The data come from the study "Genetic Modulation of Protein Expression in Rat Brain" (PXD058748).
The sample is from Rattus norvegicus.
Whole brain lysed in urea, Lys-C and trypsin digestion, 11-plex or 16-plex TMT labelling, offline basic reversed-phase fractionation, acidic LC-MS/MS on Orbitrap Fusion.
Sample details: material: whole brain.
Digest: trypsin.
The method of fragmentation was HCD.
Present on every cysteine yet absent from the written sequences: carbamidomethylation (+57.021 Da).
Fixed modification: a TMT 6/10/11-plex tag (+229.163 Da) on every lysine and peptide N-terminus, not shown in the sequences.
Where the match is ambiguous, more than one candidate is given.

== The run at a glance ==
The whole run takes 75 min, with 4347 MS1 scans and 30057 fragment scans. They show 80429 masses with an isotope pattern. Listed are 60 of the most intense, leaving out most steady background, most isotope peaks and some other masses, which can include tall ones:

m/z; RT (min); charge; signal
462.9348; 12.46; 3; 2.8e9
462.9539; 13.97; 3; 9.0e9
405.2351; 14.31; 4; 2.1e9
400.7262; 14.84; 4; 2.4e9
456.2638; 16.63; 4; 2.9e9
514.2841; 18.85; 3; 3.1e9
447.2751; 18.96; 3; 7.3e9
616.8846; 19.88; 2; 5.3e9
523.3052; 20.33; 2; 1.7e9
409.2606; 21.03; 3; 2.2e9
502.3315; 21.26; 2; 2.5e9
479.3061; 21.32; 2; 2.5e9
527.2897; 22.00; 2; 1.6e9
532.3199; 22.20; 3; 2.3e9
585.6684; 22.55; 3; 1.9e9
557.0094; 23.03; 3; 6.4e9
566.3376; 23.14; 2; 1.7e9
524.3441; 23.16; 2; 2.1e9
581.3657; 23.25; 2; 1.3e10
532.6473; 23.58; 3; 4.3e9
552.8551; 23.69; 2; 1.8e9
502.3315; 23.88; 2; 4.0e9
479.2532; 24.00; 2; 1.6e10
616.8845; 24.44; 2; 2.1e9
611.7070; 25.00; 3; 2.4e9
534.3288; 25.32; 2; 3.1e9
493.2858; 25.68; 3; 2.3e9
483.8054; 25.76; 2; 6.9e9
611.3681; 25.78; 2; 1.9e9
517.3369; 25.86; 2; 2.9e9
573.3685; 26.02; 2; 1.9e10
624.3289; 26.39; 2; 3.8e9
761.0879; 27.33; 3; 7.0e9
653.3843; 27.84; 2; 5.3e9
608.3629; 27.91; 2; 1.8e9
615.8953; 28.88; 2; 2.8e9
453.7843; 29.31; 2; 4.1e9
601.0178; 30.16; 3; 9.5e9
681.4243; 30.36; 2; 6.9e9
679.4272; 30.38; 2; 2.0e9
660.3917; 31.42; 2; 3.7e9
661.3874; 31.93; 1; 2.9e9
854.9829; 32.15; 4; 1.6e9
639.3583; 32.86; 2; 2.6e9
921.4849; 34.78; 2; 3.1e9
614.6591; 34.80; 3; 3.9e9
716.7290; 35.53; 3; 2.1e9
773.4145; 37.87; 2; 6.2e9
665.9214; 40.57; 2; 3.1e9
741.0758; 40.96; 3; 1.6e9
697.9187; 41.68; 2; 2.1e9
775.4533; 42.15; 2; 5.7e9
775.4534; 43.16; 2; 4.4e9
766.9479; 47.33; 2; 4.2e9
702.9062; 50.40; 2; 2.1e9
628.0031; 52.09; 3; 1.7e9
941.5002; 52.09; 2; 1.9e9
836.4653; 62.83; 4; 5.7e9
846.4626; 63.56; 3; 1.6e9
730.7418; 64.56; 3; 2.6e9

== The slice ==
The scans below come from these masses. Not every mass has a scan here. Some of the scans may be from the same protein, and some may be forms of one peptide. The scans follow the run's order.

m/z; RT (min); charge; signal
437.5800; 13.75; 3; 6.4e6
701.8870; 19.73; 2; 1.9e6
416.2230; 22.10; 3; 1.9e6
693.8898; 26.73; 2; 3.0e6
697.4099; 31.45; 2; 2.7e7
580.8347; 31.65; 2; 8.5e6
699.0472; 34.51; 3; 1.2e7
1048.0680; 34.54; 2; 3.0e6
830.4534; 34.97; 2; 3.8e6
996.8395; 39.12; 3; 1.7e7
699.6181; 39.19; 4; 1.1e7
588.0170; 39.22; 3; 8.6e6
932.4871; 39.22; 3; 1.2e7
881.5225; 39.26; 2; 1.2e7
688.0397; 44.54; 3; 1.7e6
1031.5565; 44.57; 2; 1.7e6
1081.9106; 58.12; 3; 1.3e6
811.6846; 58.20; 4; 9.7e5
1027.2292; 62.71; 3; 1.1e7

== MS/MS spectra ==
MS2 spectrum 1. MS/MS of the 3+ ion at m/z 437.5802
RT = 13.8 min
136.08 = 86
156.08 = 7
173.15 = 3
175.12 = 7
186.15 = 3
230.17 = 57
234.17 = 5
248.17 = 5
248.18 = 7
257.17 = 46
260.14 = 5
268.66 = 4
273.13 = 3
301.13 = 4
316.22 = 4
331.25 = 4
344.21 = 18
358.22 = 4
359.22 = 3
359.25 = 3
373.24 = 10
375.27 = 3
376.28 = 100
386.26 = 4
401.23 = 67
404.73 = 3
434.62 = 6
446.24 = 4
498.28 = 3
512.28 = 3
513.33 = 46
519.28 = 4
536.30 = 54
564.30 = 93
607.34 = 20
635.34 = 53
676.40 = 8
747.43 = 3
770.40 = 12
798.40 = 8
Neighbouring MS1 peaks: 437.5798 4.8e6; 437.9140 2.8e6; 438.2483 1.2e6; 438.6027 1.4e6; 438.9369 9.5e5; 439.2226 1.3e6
Putative peptide: NGYAYHK, near certain, 99%
Identified fragments:
136.08 = 86 = immonium Y
156.08 = 7 = none
173.15 = 3 = none
175.12 = 7 = none
186.15 = 3 = none
230.17 = 57 = whole tag
234.17 = 5 = none
248.17 = 5 = none
248.18 = 7 = none
257.17 = 46 = y(2) 2+
260.14 = 5 = none
268.66 = 4 = none
273.13 = 3 = int. YH-CO
301.13 = 4 = int. YH
316.22 = 4 = a(1)
331.25 = 4 = none
344.21 = 18 = b(1)
358.22 = 4 = none
359.22 = 3 = none
359.25 = 3 = y(1)-NH3
373.24 = 10 = a(2)
375.27 = 3 = none
376.28 = 100 = y(1)
386.26 = 4 = none
401.23 = 67 = b(2)
404.73 = 3 = none
434.62 = 6 = none
446.24 = 4 = none
498.28 = 3 = none
512.28 = 3 = none
513.33 = 46 = y(2)
519.28 = 4 = none
536.30 = 54 = a(3)
564.30 = 93 = b(3)
607.34 = 20 = a(4)
635.34 = 53 = b(4)
676.40 = 8 = y(3)
747.43 = 3 = y(4)
770.40 = 12 = a(5)
798.40 = 8 = b(5)

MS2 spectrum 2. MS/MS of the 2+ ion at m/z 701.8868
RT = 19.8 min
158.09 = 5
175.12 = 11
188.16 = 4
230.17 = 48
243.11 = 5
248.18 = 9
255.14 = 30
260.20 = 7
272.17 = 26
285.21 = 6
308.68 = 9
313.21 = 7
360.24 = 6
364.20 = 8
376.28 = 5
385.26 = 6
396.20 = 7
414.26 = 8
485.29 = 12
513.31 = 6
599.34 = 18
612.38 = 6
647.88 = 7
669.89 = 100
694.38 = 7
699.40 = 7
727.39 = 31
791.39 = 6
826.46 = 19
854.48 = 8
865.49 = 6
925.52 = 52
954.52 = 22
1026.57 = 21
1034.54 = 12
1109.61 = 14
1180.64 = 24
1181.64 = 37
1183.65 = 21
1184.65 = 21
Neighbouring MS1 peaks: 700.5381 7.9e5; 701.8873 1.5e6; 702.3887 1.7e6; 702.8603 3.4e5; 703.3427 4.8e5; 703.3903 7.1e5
Putative peptide: M(+15.99)TANQVQIPR, near certain, 99%
Identified fragments:
158.09 = 5 = y(1)-NH3
175.12 = 11 = y(1)
188.16 = 4 = none
230.17 = 48 = whole tag
243.11 = 5 = none
248.18 = 9 = none
255.14 = 30 = y(2)-NH3
260.20 = 7 = none
272.17 = 26 = y(2)
285.21 = 6 = none
308.68 = 9 = none
313.21 = 7 = none
360.24 = 6 = none
364.20 = 8 = none
376.28 = 5 = none
385.26 = 6 = y(3)
396.20 = 7 = none
414.26 = 8 = b(2)-CH4SO
485.29 = 12 = b(3)-CH4SO
513.31 = 6 = y(4)
599.34 = 18 = b(4)-CH4SO
612.38 = 6 = y(5)
647.88 = 7 = none
669.89 = 100 = prec-CH4SO 2+
694.38 = 7 = none
699.40 = 7 = none
727.39 = 31 = b(5)-CH4SO
791.39 = 6 = b(5)
826.46 = 19 = b(6)-CH4SO
854.48 = 8 = y(7)
865.49 = 6 = none
925.52 = 52 = y(8)
954.52 = 22 = b(7)-CH4SO
1026.57 = 21 = y(9)
1034.54 = 12 = none
1109.61 = 14 = none
1180.64 = 24 = none
1181.64 = 37 = none
1183.65 = 21 = none
1184.65 = 21 = none

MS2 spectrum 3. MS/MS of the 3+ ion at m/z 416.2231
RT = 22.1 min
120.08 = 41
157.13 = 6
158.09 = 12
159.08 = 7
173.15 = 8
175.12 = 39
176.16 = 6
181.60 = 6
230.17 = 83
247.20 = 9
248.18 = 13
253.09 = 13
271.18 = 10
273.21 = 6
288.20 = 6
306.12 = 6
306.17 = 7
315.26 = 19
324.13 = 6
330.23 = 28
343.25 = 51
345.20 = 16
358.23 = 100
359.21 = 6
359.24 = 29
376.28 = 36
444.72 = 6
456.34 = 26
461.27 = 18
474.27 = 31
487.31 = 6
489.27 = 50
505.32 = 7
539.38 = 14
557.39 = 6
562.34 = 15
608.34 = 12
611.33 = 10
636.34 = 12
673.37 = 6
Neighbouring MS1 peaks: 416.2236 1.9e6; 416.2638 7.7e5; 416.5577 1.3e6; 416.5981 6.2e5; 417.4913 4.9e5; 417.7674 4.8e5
Putative peptide: QMFHDALR, near certain, 99%
Identified fragments:
120.08 = 41 = immonium F
157.13 = 6 = none
158.09 = 12 = y(1)-NH3
159.08 = 7 = none
173.15 = 8 = none
175.12 = 39 = y(1)
176.16 = 6 = none
181.60 = 6 = none
230.17 = 83 = whole tag
247.20 = 9 = none
248.18 = 13 = none
253.09 = 13 = int. HD
271.18 = 10 = y(2)-NH3
273.21 = 6 = none
288.20 = 6 = y(2)
306.12 = 6 = none
306.17 = 7 = y(5) 2+
315.26 = 19 = none
324.13 = 6 = int. HDA
330.23 = 28 = a(1)
343.25 = 51 = none
345.20 = 16 = none
358.23 = 100 = b(1)
359.21 = 6 = none
359.24 = 29 = y(3)
376.28 = 36 = none
444.72 = 6 = b(5) 2+
456.34 = 26 = none
461.27 = 18 = a(2)
474.27 = 31 = y(4)
487.31 = 6 = none
489.27 = 50 = b(2)
505.32 = 7 = none
539.38 = 14 = none
557.39 = 6 = none
562.34 = 15 = none
608.34 = 12 = a(3)
611.33 = 10 = y(5)
636.34 = 12 = b(3)
673.37 = 6 = none

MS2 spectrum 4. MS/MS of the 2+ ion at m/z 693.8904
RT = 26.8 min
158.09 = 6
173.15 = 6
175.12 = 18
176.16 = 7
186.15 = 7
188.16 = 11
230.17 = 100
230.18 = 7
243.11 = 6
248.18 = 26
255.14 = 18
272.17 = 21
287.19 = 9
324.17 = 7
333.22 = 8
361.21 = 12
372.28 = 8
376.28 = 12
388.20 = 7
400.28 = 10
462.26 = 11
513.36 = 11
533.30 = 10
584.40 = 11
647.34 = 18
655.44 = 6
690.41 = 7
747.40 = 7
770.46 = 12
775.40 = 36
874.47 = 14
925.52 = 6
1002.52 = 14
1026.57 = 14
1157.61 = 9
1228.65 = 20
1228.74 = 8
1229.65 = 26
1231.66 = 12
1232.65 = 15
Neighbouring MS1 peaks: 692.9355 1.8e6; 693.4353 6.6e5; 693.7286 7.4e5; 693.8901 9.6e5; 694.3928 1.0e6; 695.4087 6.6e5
Relative to scan 2, the neutral mass is about 15.99 Da lighter. Shared peaks include scan 2's y(1), y(2), y(8) and y(9). Shifted by that mass: that scan's b(5) to 775.40.
Putative peptide: MTANQVQIPR, near certain, 99%
Identified fragments:
158.09 = 6 = y(1)-NH3
173.15 = 6 = none
175.12 = 18 = y(1)
176.16 = 7 = none
186.15 = 7 = none
188.16 = 11 = none
230.17 = 100 = whole tag
230.18 = 7 = none
243.11 = 6 = none
248.18 = 26 = none
255.14 = 18 = y(2)-NH3
272.17 = 21 = y(2)
287.19 = 9 = none
324.17 = 7 = none
333.22 = 8 = a(1)
361.21 = 12 = b(1)
372.28 = 8 = none
376.28 = 12 = none
388.20 = 7 = none
400.28 = 10 = none
462.26 = 11 = b(2)
513.36 = 11 = none
533.30 = 10 = b(3)
584.40 = 11 = none
647.34 = 18 = b(4)
655.44 = 6 = none
690.41 = 7 = none
747.40 = 7 = a(5)
770.46 = 12 = none
775.40 = 36 = b(5)
874.47 = 14 = b(6)
925.52 = 6 = y(8)
1002.52 = 14 = b(7)
1026.57 = 14 = y(9)
1157.61 = 9 = none
1228.65 = 20 = none
1228.74 = 8 = none
1229.65 = 26 = none
1231.66 = 12 = none
1232.65 = 15 = none

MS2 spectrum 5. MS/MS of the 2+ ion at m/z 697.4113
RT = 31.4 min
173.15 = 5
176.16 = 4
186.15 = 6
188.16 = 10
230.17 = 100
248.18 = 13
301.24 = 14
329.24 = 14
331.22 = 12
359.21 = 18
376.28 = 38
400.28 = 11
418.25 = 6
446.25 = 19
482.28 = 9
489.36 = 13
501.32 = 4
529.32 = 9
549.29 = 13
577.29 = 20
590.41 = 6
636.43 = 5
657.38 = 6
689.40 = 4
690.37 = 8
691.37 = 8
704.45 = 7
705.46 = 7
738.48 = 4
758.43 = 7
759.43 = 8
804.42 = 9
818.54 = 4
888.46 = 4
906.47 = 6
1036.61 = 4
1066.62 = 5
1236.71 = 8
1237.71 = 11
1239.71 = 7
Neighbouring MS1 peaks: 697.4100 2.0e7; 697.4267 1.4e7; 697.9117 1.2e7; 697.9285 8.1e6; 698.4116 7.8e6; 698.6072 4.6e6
Putative peptide: ESMINTIK, near certain, 99%
Identified fragments:
173.15 = 5 = none
176.16 = 4 = none
186.15 = 6 = none
188.16 = 10 = none
230.17 = 100 = whole tag
248.18 = 13 = none
301.24 = 14 = none
329.24 = 14 = none
331.22 = 12 = a(1)
359.21 = 18 = b(1)
376.28 = 38 = y(1)
400.28 = 11 = none
418.25 = 6 = a(2)
446.25 = 19 = b(2)
482.28 = 9 = none
489.36 = 13 = y(2)
501.32 = 4 = none
529.32 = 9 = none
549.29 = 13 = a(3)
577.29 = 20 = b(3)
590.41 = 6 = y(3)
636.43 = 5 = none
657.38 = 6 = none
689.40 = 4 = none
690.37 = 8 = b(4)
691.37 = 8 = none
704.45 = 7 = y(4)
705.46 = 7 = none
738.48 = 4 = none
758.43 = 7 = none
759.43 = 8 = none
804.42 = 9 = b(5)
818.54 = 4 = none
888.46 = 4 = none
906.47 = 6 = none
1036.61 = 4 = none
1066.62 = 5 = none
1236.71 = 8 = none
1237.71 = 11 = none
1239.71 = 7 = none
Likely co-fragmented peptide: VAEQTFIK (2+), giving b(2) 400.28, b(3) 529.32, y(3) 636.43, b(4) 657.38, b(5) 758.43

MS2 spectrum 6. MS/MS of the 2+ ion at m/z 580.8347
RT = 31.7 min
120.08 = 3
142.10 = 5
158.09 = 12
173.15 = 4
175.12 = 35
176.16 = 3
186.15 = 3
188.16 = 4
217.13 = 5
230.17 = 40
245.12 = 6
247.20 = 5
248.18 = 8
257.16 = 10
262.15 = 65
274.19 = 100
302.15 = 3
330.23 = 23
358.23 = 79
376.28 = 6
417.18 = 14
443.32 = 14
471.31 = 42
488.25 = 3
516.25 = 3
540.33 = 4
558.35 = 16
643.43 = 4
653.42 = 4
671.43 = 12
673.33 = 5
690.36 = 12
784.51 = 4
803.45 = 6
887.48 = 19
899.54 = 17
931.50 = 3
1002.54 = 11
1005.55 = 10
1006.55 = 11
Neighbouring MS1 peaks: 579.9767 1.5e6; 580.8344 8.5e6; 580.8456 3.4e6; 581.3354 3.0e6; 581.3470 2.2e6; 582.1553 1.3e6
Putative peptide: QIPFGDVR, near certain, 98%
Identified fragments:
120.08 = 3 = immonium F
142.10 = 5 = none
158.09 = 12 = y(1)-NH3
173.15 = 4 = none
175.12 = 35 = y(1)
176.16 = 3 = none
186.15 = 3 = none
188.16 = 4 = none
217.13 = 5 = none
230.17 = 40 = whole tag
245.12 = 6 = none
247.20 = 5 = none
248.18 = 8 = none
257.16 = 10 = y(2)-NH3
262.15 = 65 = none
274.19 = 100 = y(2)
302.15 = 3 = int. PFG
330.23 = 23 = a(1)
358.23 = 79 = b(1)
376.28 = 6 = none
417.18 = 14 = int. PFGD
443.32 = 14 = a(2)
471.31 = 42 = b(2)
488.25 = 3 = none
516.25 = 3 = int. PFGDV
540.33 = 4 = none
558.35 = 16 = none
643.43 = 4 = none
653.42 = 4 = none
671.43 = 12 = none
673.33 = 5 = y(6)-NH3
690.36 = 12 = y(6)
784.51 = 4 = none
803.45 = 6 = y(7)
887.48 = 19 = b(6)
899.54 = 17 = none
931.50 = 3 = none
1002.54 = 11 = none
1005.55 = 10 = none
1006.55 = 11 = none
Likely co-fragmented peptide: QLSLLDSR (2+), giving y(2) 262.15, b(3) 558.35, b(4) 671.43, b(5) 784.51, b(6) 899.54

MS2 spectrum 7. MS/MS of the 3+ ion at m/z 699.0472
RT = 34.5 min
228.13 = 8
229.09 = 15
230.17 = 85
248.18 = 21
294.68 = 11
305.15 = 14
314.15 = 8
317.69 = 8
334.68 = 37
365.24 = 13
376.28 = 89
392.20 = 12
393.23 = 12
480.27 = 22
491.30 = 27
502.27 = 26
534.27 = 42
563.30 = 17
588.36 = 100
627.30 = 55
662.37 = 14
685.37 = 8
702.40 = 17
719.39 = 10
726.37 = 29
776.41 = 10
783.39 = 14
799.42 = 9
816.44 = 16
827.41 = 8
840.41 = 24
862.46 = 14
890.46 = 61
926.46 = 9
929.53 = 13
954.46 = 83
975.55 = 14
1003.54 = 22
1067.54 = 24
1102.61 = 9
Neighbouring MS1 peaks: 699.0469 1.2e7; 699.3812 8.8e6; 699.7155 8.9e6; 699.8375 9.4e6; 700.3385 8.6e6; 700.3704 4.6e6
Putative peptide: YSM(+15.99)VGGNLVINNPDK, near certain, 99%
Identified fragments:
228.13 = 8 = int. NL
229.09 = 15 = int. NN
230.17 = 85 = whole tag
248.18 = 21 = none
294.68 = 11 = y(3) 2+
305.15 = 14 = none
314.15 = 8 = none
317.69 = 8 = none
334.68 = 37 = none
365.24 = 13 = a(1)
376.28 = 89 = y(1)
392.20 = 12 = none
393.23 = 12 = b(1)
480.27 = 22 = b(2)
491.30 = 27 = y(2)
502.27 = 26 = none
534.27 = 42 = none
563.30 = 17 = b(3)-CH4SO
588.36 = 100 = y(3)
627.30 = 55 = b(3)
662.37 = 14 = b(4)-CH4SO
685.37 = 8 = y(4)-NH3
702.40 = 17 = y(4)
719.39 = 10 = b(5)-CH4SO
726.37 = 29 = b(4)
776.41 = 10 = b(6)-CH4SO
783.39 = 14 = b(5)
799.42 = 9 = y(5)-NH3
816.44 = 16 = y(5)
827.41 = 8 = none
840.41 = 24 = b(6)
862.46 = 14 = none
890.46 = 61 = b(7)-CH4SO
926.46 = 9 = a(7)
929.53 = 13 = y(6)
954.46 = 83 = b(7)
975.55 = 14 = none
1003.54 = 22 = b(8)-CH4SO
1067.54 = 24 = b(8)
1102.61 = 9 = b(9)-CH4SO

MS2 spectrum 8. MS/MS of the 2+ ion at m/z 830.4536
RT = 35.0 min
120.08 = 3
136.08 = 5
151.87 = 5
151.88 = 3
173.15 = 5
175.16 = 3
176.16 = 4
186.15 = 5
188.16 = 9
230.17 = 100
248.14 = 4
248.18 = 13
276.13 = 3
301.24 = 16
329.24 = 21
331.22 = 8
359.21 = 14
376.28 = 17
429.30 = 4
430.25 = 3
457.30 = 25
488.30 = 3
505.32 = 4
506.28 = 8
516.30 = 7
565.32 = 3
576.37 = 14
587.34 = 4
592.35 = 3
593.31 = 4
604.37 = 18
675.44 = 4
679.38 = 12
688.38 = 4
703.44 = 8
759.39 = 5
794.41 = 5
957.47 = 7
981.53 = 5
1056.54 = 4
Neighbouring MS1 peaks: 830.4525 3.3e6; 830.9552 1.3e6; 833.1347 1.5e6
Putative peptide: VQFVYDSSEK, near certain, 99%
Identified fragments:
120.08 = 3 = immonium F
136.08 = 5 = immonium Y
151.87 = 5 = none
151.88 = 3 = none
173.15 = 5 = none
175.16 = 3 = none
176.16 = 4 = none
186.15 = 5 = none
188.16 = 9 = none
230.17 = 100 = whole tag
248.14 = 4 = int. QF-CO
248.18 = 13 = none
276.13 = 3 = int. QF
301.24 = 16 = a(1)
329.24 = 21 = b(1)
331.22 = 8 = none
359.21 = 14 = none
376.28 = 17 = y(1)
429.30 = 4 = a(2)
430.25 = 3 = none
457.30 = 25 = b(2)
488.30 = 3 = none
505.32 = 4 = y(2)
506.28 = 8 = none
516.30 = 7 = none
565.32 = 3 = none
576.37 = 14 = a(3)
587.34 = 4 = b(3)-NH3
592.35 = 3 = y(3)
593.31 = 4 = none
604.37 = 18 = b(3)
675.44 = 4 = a(4)
679.38 = 12 = y(4)
688.38 = 4 = none
703.44 = 8 = b(4)
759.39 = 5 = none
794.41 = 5 = y(5)
957.47 = 7 = y(6)
981.53 = 5 = b(6)
1056.54 = 4 = y(7)

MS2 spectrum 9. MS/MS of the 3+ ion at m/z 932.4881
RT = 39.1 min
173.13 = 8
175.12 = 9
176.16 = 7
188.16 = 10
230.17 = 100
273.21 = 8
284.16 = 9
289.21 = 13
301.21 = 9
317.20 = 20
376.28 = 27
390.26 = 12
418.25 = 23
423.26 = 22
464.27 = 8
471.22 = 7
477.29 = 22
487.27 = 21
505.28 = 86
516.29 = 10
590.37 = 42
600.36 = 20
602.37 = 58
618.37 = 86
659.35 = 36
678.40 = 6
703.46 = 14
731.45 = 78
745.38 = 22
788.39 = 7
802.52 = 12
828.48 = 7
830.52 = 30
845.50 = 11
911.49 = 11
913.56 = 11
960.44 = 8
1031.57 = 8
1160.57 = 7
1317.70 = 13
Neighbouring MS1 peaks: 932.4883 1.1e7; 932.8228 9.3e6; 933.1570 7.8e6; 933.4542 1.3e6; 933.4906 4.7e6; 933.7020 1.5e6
Putative peptide: STSILVM(+15.99)LTDGDANTGESRPEK, near certain, 99%
Identified fragments:
173.13 = 8 = none
175.12 = 9 = none
176.16 = 7 = none
188.16 = 10 = none
230.17 = 100 = whole tag
273.21 = 8 = none
284.16 = 9 = none
289.21 = 13 = a(1)
301.21 = 9 = none
317.20 = 20 = b(1)
376.28 = 27 = y(1)
390.26 = 12 = a(2)
418.25 = 23 = b(2)
423.26 = 22 = y(5) 2+
464.27 = 8 = none
471.22 = 7 = none
477.29 = 22 = a(3)
487.27 = 21 = b(3)-H2O
505.28 = 86 = b(3)
516.29 = 10 = y(7) 2+
590.37 = 42 = a(4)
600.36 = 20 = b(4)-H2O
602.37 = 58 = y(3)
618.37 = 86 = b(4)
659.35 = 36 = y(10) 2+
678.40 = 6 = none
703.46 = 14 = a(5)
731.45 = 78 = b(5)
745.38 = 22 = y(12) 2+
788.39 = 7 = none
802.52 = 12 = a(6)
828.48 = 7 = y(5)-NH3
830.52 = 30 = b(6)
845.50 = 11 = y(5)
911.49 = 11 = none
913.56 = 11 = b(7)-CH4SO
960.44 = 8 = none
1031.57 = 8 = y(7)
1160.57 = 7 = none
1317.70 = 13 = y(10)

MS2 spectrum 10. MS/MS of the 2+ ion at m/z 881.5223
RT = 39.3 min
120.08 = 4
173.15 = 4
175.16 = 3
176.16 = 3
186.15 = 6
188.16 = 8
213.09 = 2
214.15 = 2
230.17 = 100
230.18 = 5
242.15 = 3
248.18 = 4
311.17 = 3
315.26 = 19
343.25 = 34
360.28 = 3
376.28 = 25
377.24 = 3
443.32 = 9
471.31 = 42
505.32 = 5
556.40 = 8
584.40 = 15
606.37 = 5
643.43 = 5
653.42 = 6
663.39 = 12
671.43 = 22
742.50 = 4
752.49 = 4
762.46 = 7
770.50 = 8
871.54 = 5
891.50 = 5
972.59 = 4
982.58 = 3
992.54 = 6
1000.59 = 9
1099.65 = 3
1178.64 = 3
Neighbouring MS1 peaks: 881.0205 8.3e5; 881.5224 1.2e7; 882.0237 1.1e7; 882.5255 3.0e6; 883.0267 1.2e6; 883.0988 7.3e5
Putative peptide: LQLSVTEVGTEK, near certain, 99%
Identified fragments:
120.08 = 4 = none
173.15 = 4 = none
175.16 = 3 = none
176.16 = 3 = none
186.15 = 6 = none
188.16 = 8 = none
213.09 = 2 = none
214.15 = 2 = int. QL-CO
230.17 = 100 = whole tag
230.18 = 5 = none
242.15 = 3 = int. QL
248.18 = 4 = none
311.17 = 3 = none
315.26 = 19 = a(1)
343.25 = 34 = b(1)
360.28 = 3 = none
376.28 = 25 = y(1)
377.24 = 3 = none
443.32 = 9 = a(2)
471.31 = 42 = b(2)
505.32 = 5 = y(2)
556.40 = 8 = a(3)
584.40 = 15 = b(3)
606.37 = 5 = y(3)
643.43 = 5 = a(4)
653.42 = 6 = b(4)-H2O
663.39 = 12 = y(4)
671.43 = 22 = b(4)
742.50 = 4 = a(5)
752.49 = 4 = b(5)-H2O
762.46 = 7 = y(5)
770.50 = 8 = b(5)
871.54 = 5 = b(6)
891.50 = 5 = y(6)
972.59 = 4 = a(7)
982.58 = 3 = b(7)-H2O
992.54 = 6 = y(7)
1000.59 = 9 = b(7)
1099.65 = 3 = b(8)
1178.64 = 3 = y(9)

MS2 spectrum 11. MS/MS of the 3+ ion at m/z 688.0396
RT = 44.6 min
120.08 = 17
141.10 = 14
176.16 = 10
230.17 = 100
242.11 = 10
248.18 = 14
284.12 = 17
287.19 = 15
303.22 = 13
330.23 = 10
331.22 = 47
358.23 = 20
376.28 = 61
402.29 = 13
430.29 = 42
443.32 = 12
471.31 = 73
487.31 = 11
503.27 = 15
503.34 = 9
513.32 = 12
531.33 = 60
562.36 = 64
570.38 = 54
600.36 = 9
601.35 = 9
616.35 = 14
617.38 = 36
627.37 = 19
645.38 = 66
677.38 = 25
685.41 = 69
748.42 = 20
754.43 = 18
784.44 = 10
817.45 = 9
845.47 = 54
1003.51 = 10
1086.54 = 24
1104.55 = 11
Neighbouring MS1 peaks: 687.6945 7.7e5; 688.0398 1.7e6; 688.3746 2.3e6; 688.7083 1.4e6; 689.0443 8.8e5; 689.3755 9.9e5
Putative peptide: GALVDCTGTLPADWK, near certain, 99%
Identified fragments:
120.08 = 17 = none
141.10 = 14 = none
176.16 = 10 = none
230.17 = 100 = whole tag
242.11 = 10 = none
248.18 = 14 = none
284.12 = 17 = int. PAD
287.19 = 15 = b(1)
303.22 = 13 = none
330.23 = 10 = a(2)
331.22 = 47 = none
358.23 = 20 = b(2)
376.28 = 61 = y(1)
402.29 = 13 = none
430.29 = 42 = none
443.32 = 12 = a(3)
471.31 = 73 = b(3)
487.31 = 11 = none
503.27 = 15 = none
503.34 = 9 = none
513.32 = 12 = none
531.33 = 60 = none
562.36 = 64 = y(2)
570.38 = 54 = b(4)
600.36 = 9 = none
601.35 = 9 = none
616.35 = 14 = none
617.38 = 36 = none
627.37 = 19 = none
645.38 = 66 = none
677.38 = 25 = y(3)
685.41 = 69 = b(5)
748.42 = 20 = y(4)
754.43 = 18 = none
784.44 = 10 = none
817.45 = 9 = none
845.47 = 54 = y(5)
1003.51 = 10 = b(8)
1086.54 = 24 = b(9)-H2O
1104.55 = 11 = b(9)

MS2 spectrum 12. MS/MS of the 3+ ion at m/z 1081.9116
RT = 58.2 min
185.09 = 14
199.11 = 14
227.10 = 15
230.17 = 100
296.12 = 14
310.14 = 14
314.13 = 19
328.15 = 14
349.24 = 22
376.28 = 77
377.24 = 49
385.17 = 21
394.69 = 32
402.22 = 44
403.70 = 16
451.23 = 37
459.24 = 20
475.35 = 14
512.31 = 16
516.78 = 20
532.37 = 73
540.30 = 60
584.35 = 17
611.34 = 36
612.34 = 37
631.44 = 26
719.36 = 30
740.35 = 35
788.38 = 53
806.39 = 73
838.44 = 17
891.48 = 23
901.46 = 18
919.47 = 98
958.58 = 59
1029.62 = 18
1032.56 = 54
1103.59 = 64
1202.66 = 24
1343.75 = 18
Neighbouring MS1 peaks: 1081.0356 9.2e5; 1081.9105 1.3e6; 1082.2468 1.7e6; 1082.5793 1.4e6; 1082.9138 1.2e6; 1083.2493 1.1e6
Putative peptide: GDGPYSLIAVINSAQDAPSEAPTEVGVK, near certain, 99%
Identified fragments:
185.09 = 14 = int. PS
199.11 = 14 = int. PT
227.10 = 15 = none
230.17 = 100 = whole tag
296.12 = 14 = int. PSE-H2O
310.14 = 14 = int. PTE-H2O
314.13 = 19 = int. PSE
328.15 = 14 = int. PTE
349.24 = 22 = none
376.28 = 77 = y(1)
377.24 = 49 = none
385.17 = 21 = int. APSE
394.69 = 32 = none
402.22 = 44 = b(2)
403.70 = 16 = none
451.23 = 37 = none
459.24 = 20 = b(3)
475.35 = 14 = y(2)
512.31 = 16 = none
516.78 = 20 = none
532.37 = 73 = y(3)
540.30 = 60 = none
584.35 = 17 = none
611.34 = 36 = none
612.34 = 37 = none
631.44 = 26 = y(4)
719.36 = 30 = b(5)
740.35 = 35 = none
788.38 = 53 = b(6)-H2O
806.39 = 73 = b(6)
838.44 = 17 = none
891.48 = 23 = a(7)
901.46 = 18 = b(7)-H2O
919.47 = 98 = b(7)
958.58 = 59 = y(7)
1029.62 = 18 = y(8)
1032.56 = 54 = b(8)
1103.59 = 64 = b(9)
1202.66 = 24 = b(10)
1343.75 = 18 = none

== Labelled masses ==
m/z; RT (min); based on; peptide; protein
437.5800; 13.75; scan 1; NGYAYHK; Cntn1
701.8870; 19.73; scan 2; M(+15.99)TANQVQIPR; Lamp5
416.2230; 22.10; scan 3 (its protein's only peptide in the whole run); QMFHDALR; Irf2bp1 (rests on one peptide)
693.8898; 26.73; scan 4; MTANQVQIPR; Lamp5
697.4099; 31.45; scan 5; ESMINTIK; Fsd1l
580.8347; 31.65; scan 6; QIPFGDVR; Fxr2
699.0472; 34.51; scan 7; YSM(+15.99)VGGNLVINNPDK; Cntn1
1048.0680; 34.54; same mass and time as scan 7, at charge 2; YSM(+15.99)VGGNLVINNPDK; Cntn1
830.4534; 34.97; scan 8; VQFVYDSSEK; Lamp5
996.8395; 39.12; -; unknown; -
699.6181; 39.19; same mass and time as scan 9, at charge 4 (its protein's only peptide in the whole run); STSILVM(+15.99)LTDGDANTGESRPEK; Itih3 (rests on one peptide)
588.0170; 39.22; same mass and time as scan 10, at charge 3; LQLSVTEVGTEK; Afdn
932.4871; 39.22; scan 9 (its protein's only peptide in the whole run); STSILVM(+15.99)LTDGDANTGESRPEK; Itih3 (rests on one peptide)
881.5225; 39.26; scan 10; LQLSVTEVGTEK; Afdn
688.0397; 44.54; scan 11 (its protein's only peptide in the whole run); GALVDCTGTLPADWK; Megf10 (rests on one peptide)
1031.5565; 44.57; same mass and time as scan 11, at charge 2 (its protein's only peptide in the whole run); GALVDCTGTLPADWK; Megf10 (rests on one peptide)
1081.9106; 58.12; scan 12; GDGPYSLIAVINSAQDAPSEAPTEVGVK; Cntn1
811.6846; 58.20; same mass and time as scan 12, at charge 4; GDGPYSLIAVINSAQDAPSEAPTEVGVK; Cntn1
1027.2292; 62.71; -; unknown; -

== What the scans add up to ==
- Scans 1, 7 and 12: 3 peptides of Contactin-1 (Cntn1, Q63198). These scans cover residues 91-105, 367-373 and 793-820 of its 1021 residues.
- Scans 2, 4 and 8: 2 peptides of Lysosome-associated membrane glycoprotein 5 (Lamp5, Q5PPI4). These scans cover residues 141-150 and 262-271 of its 280 residues.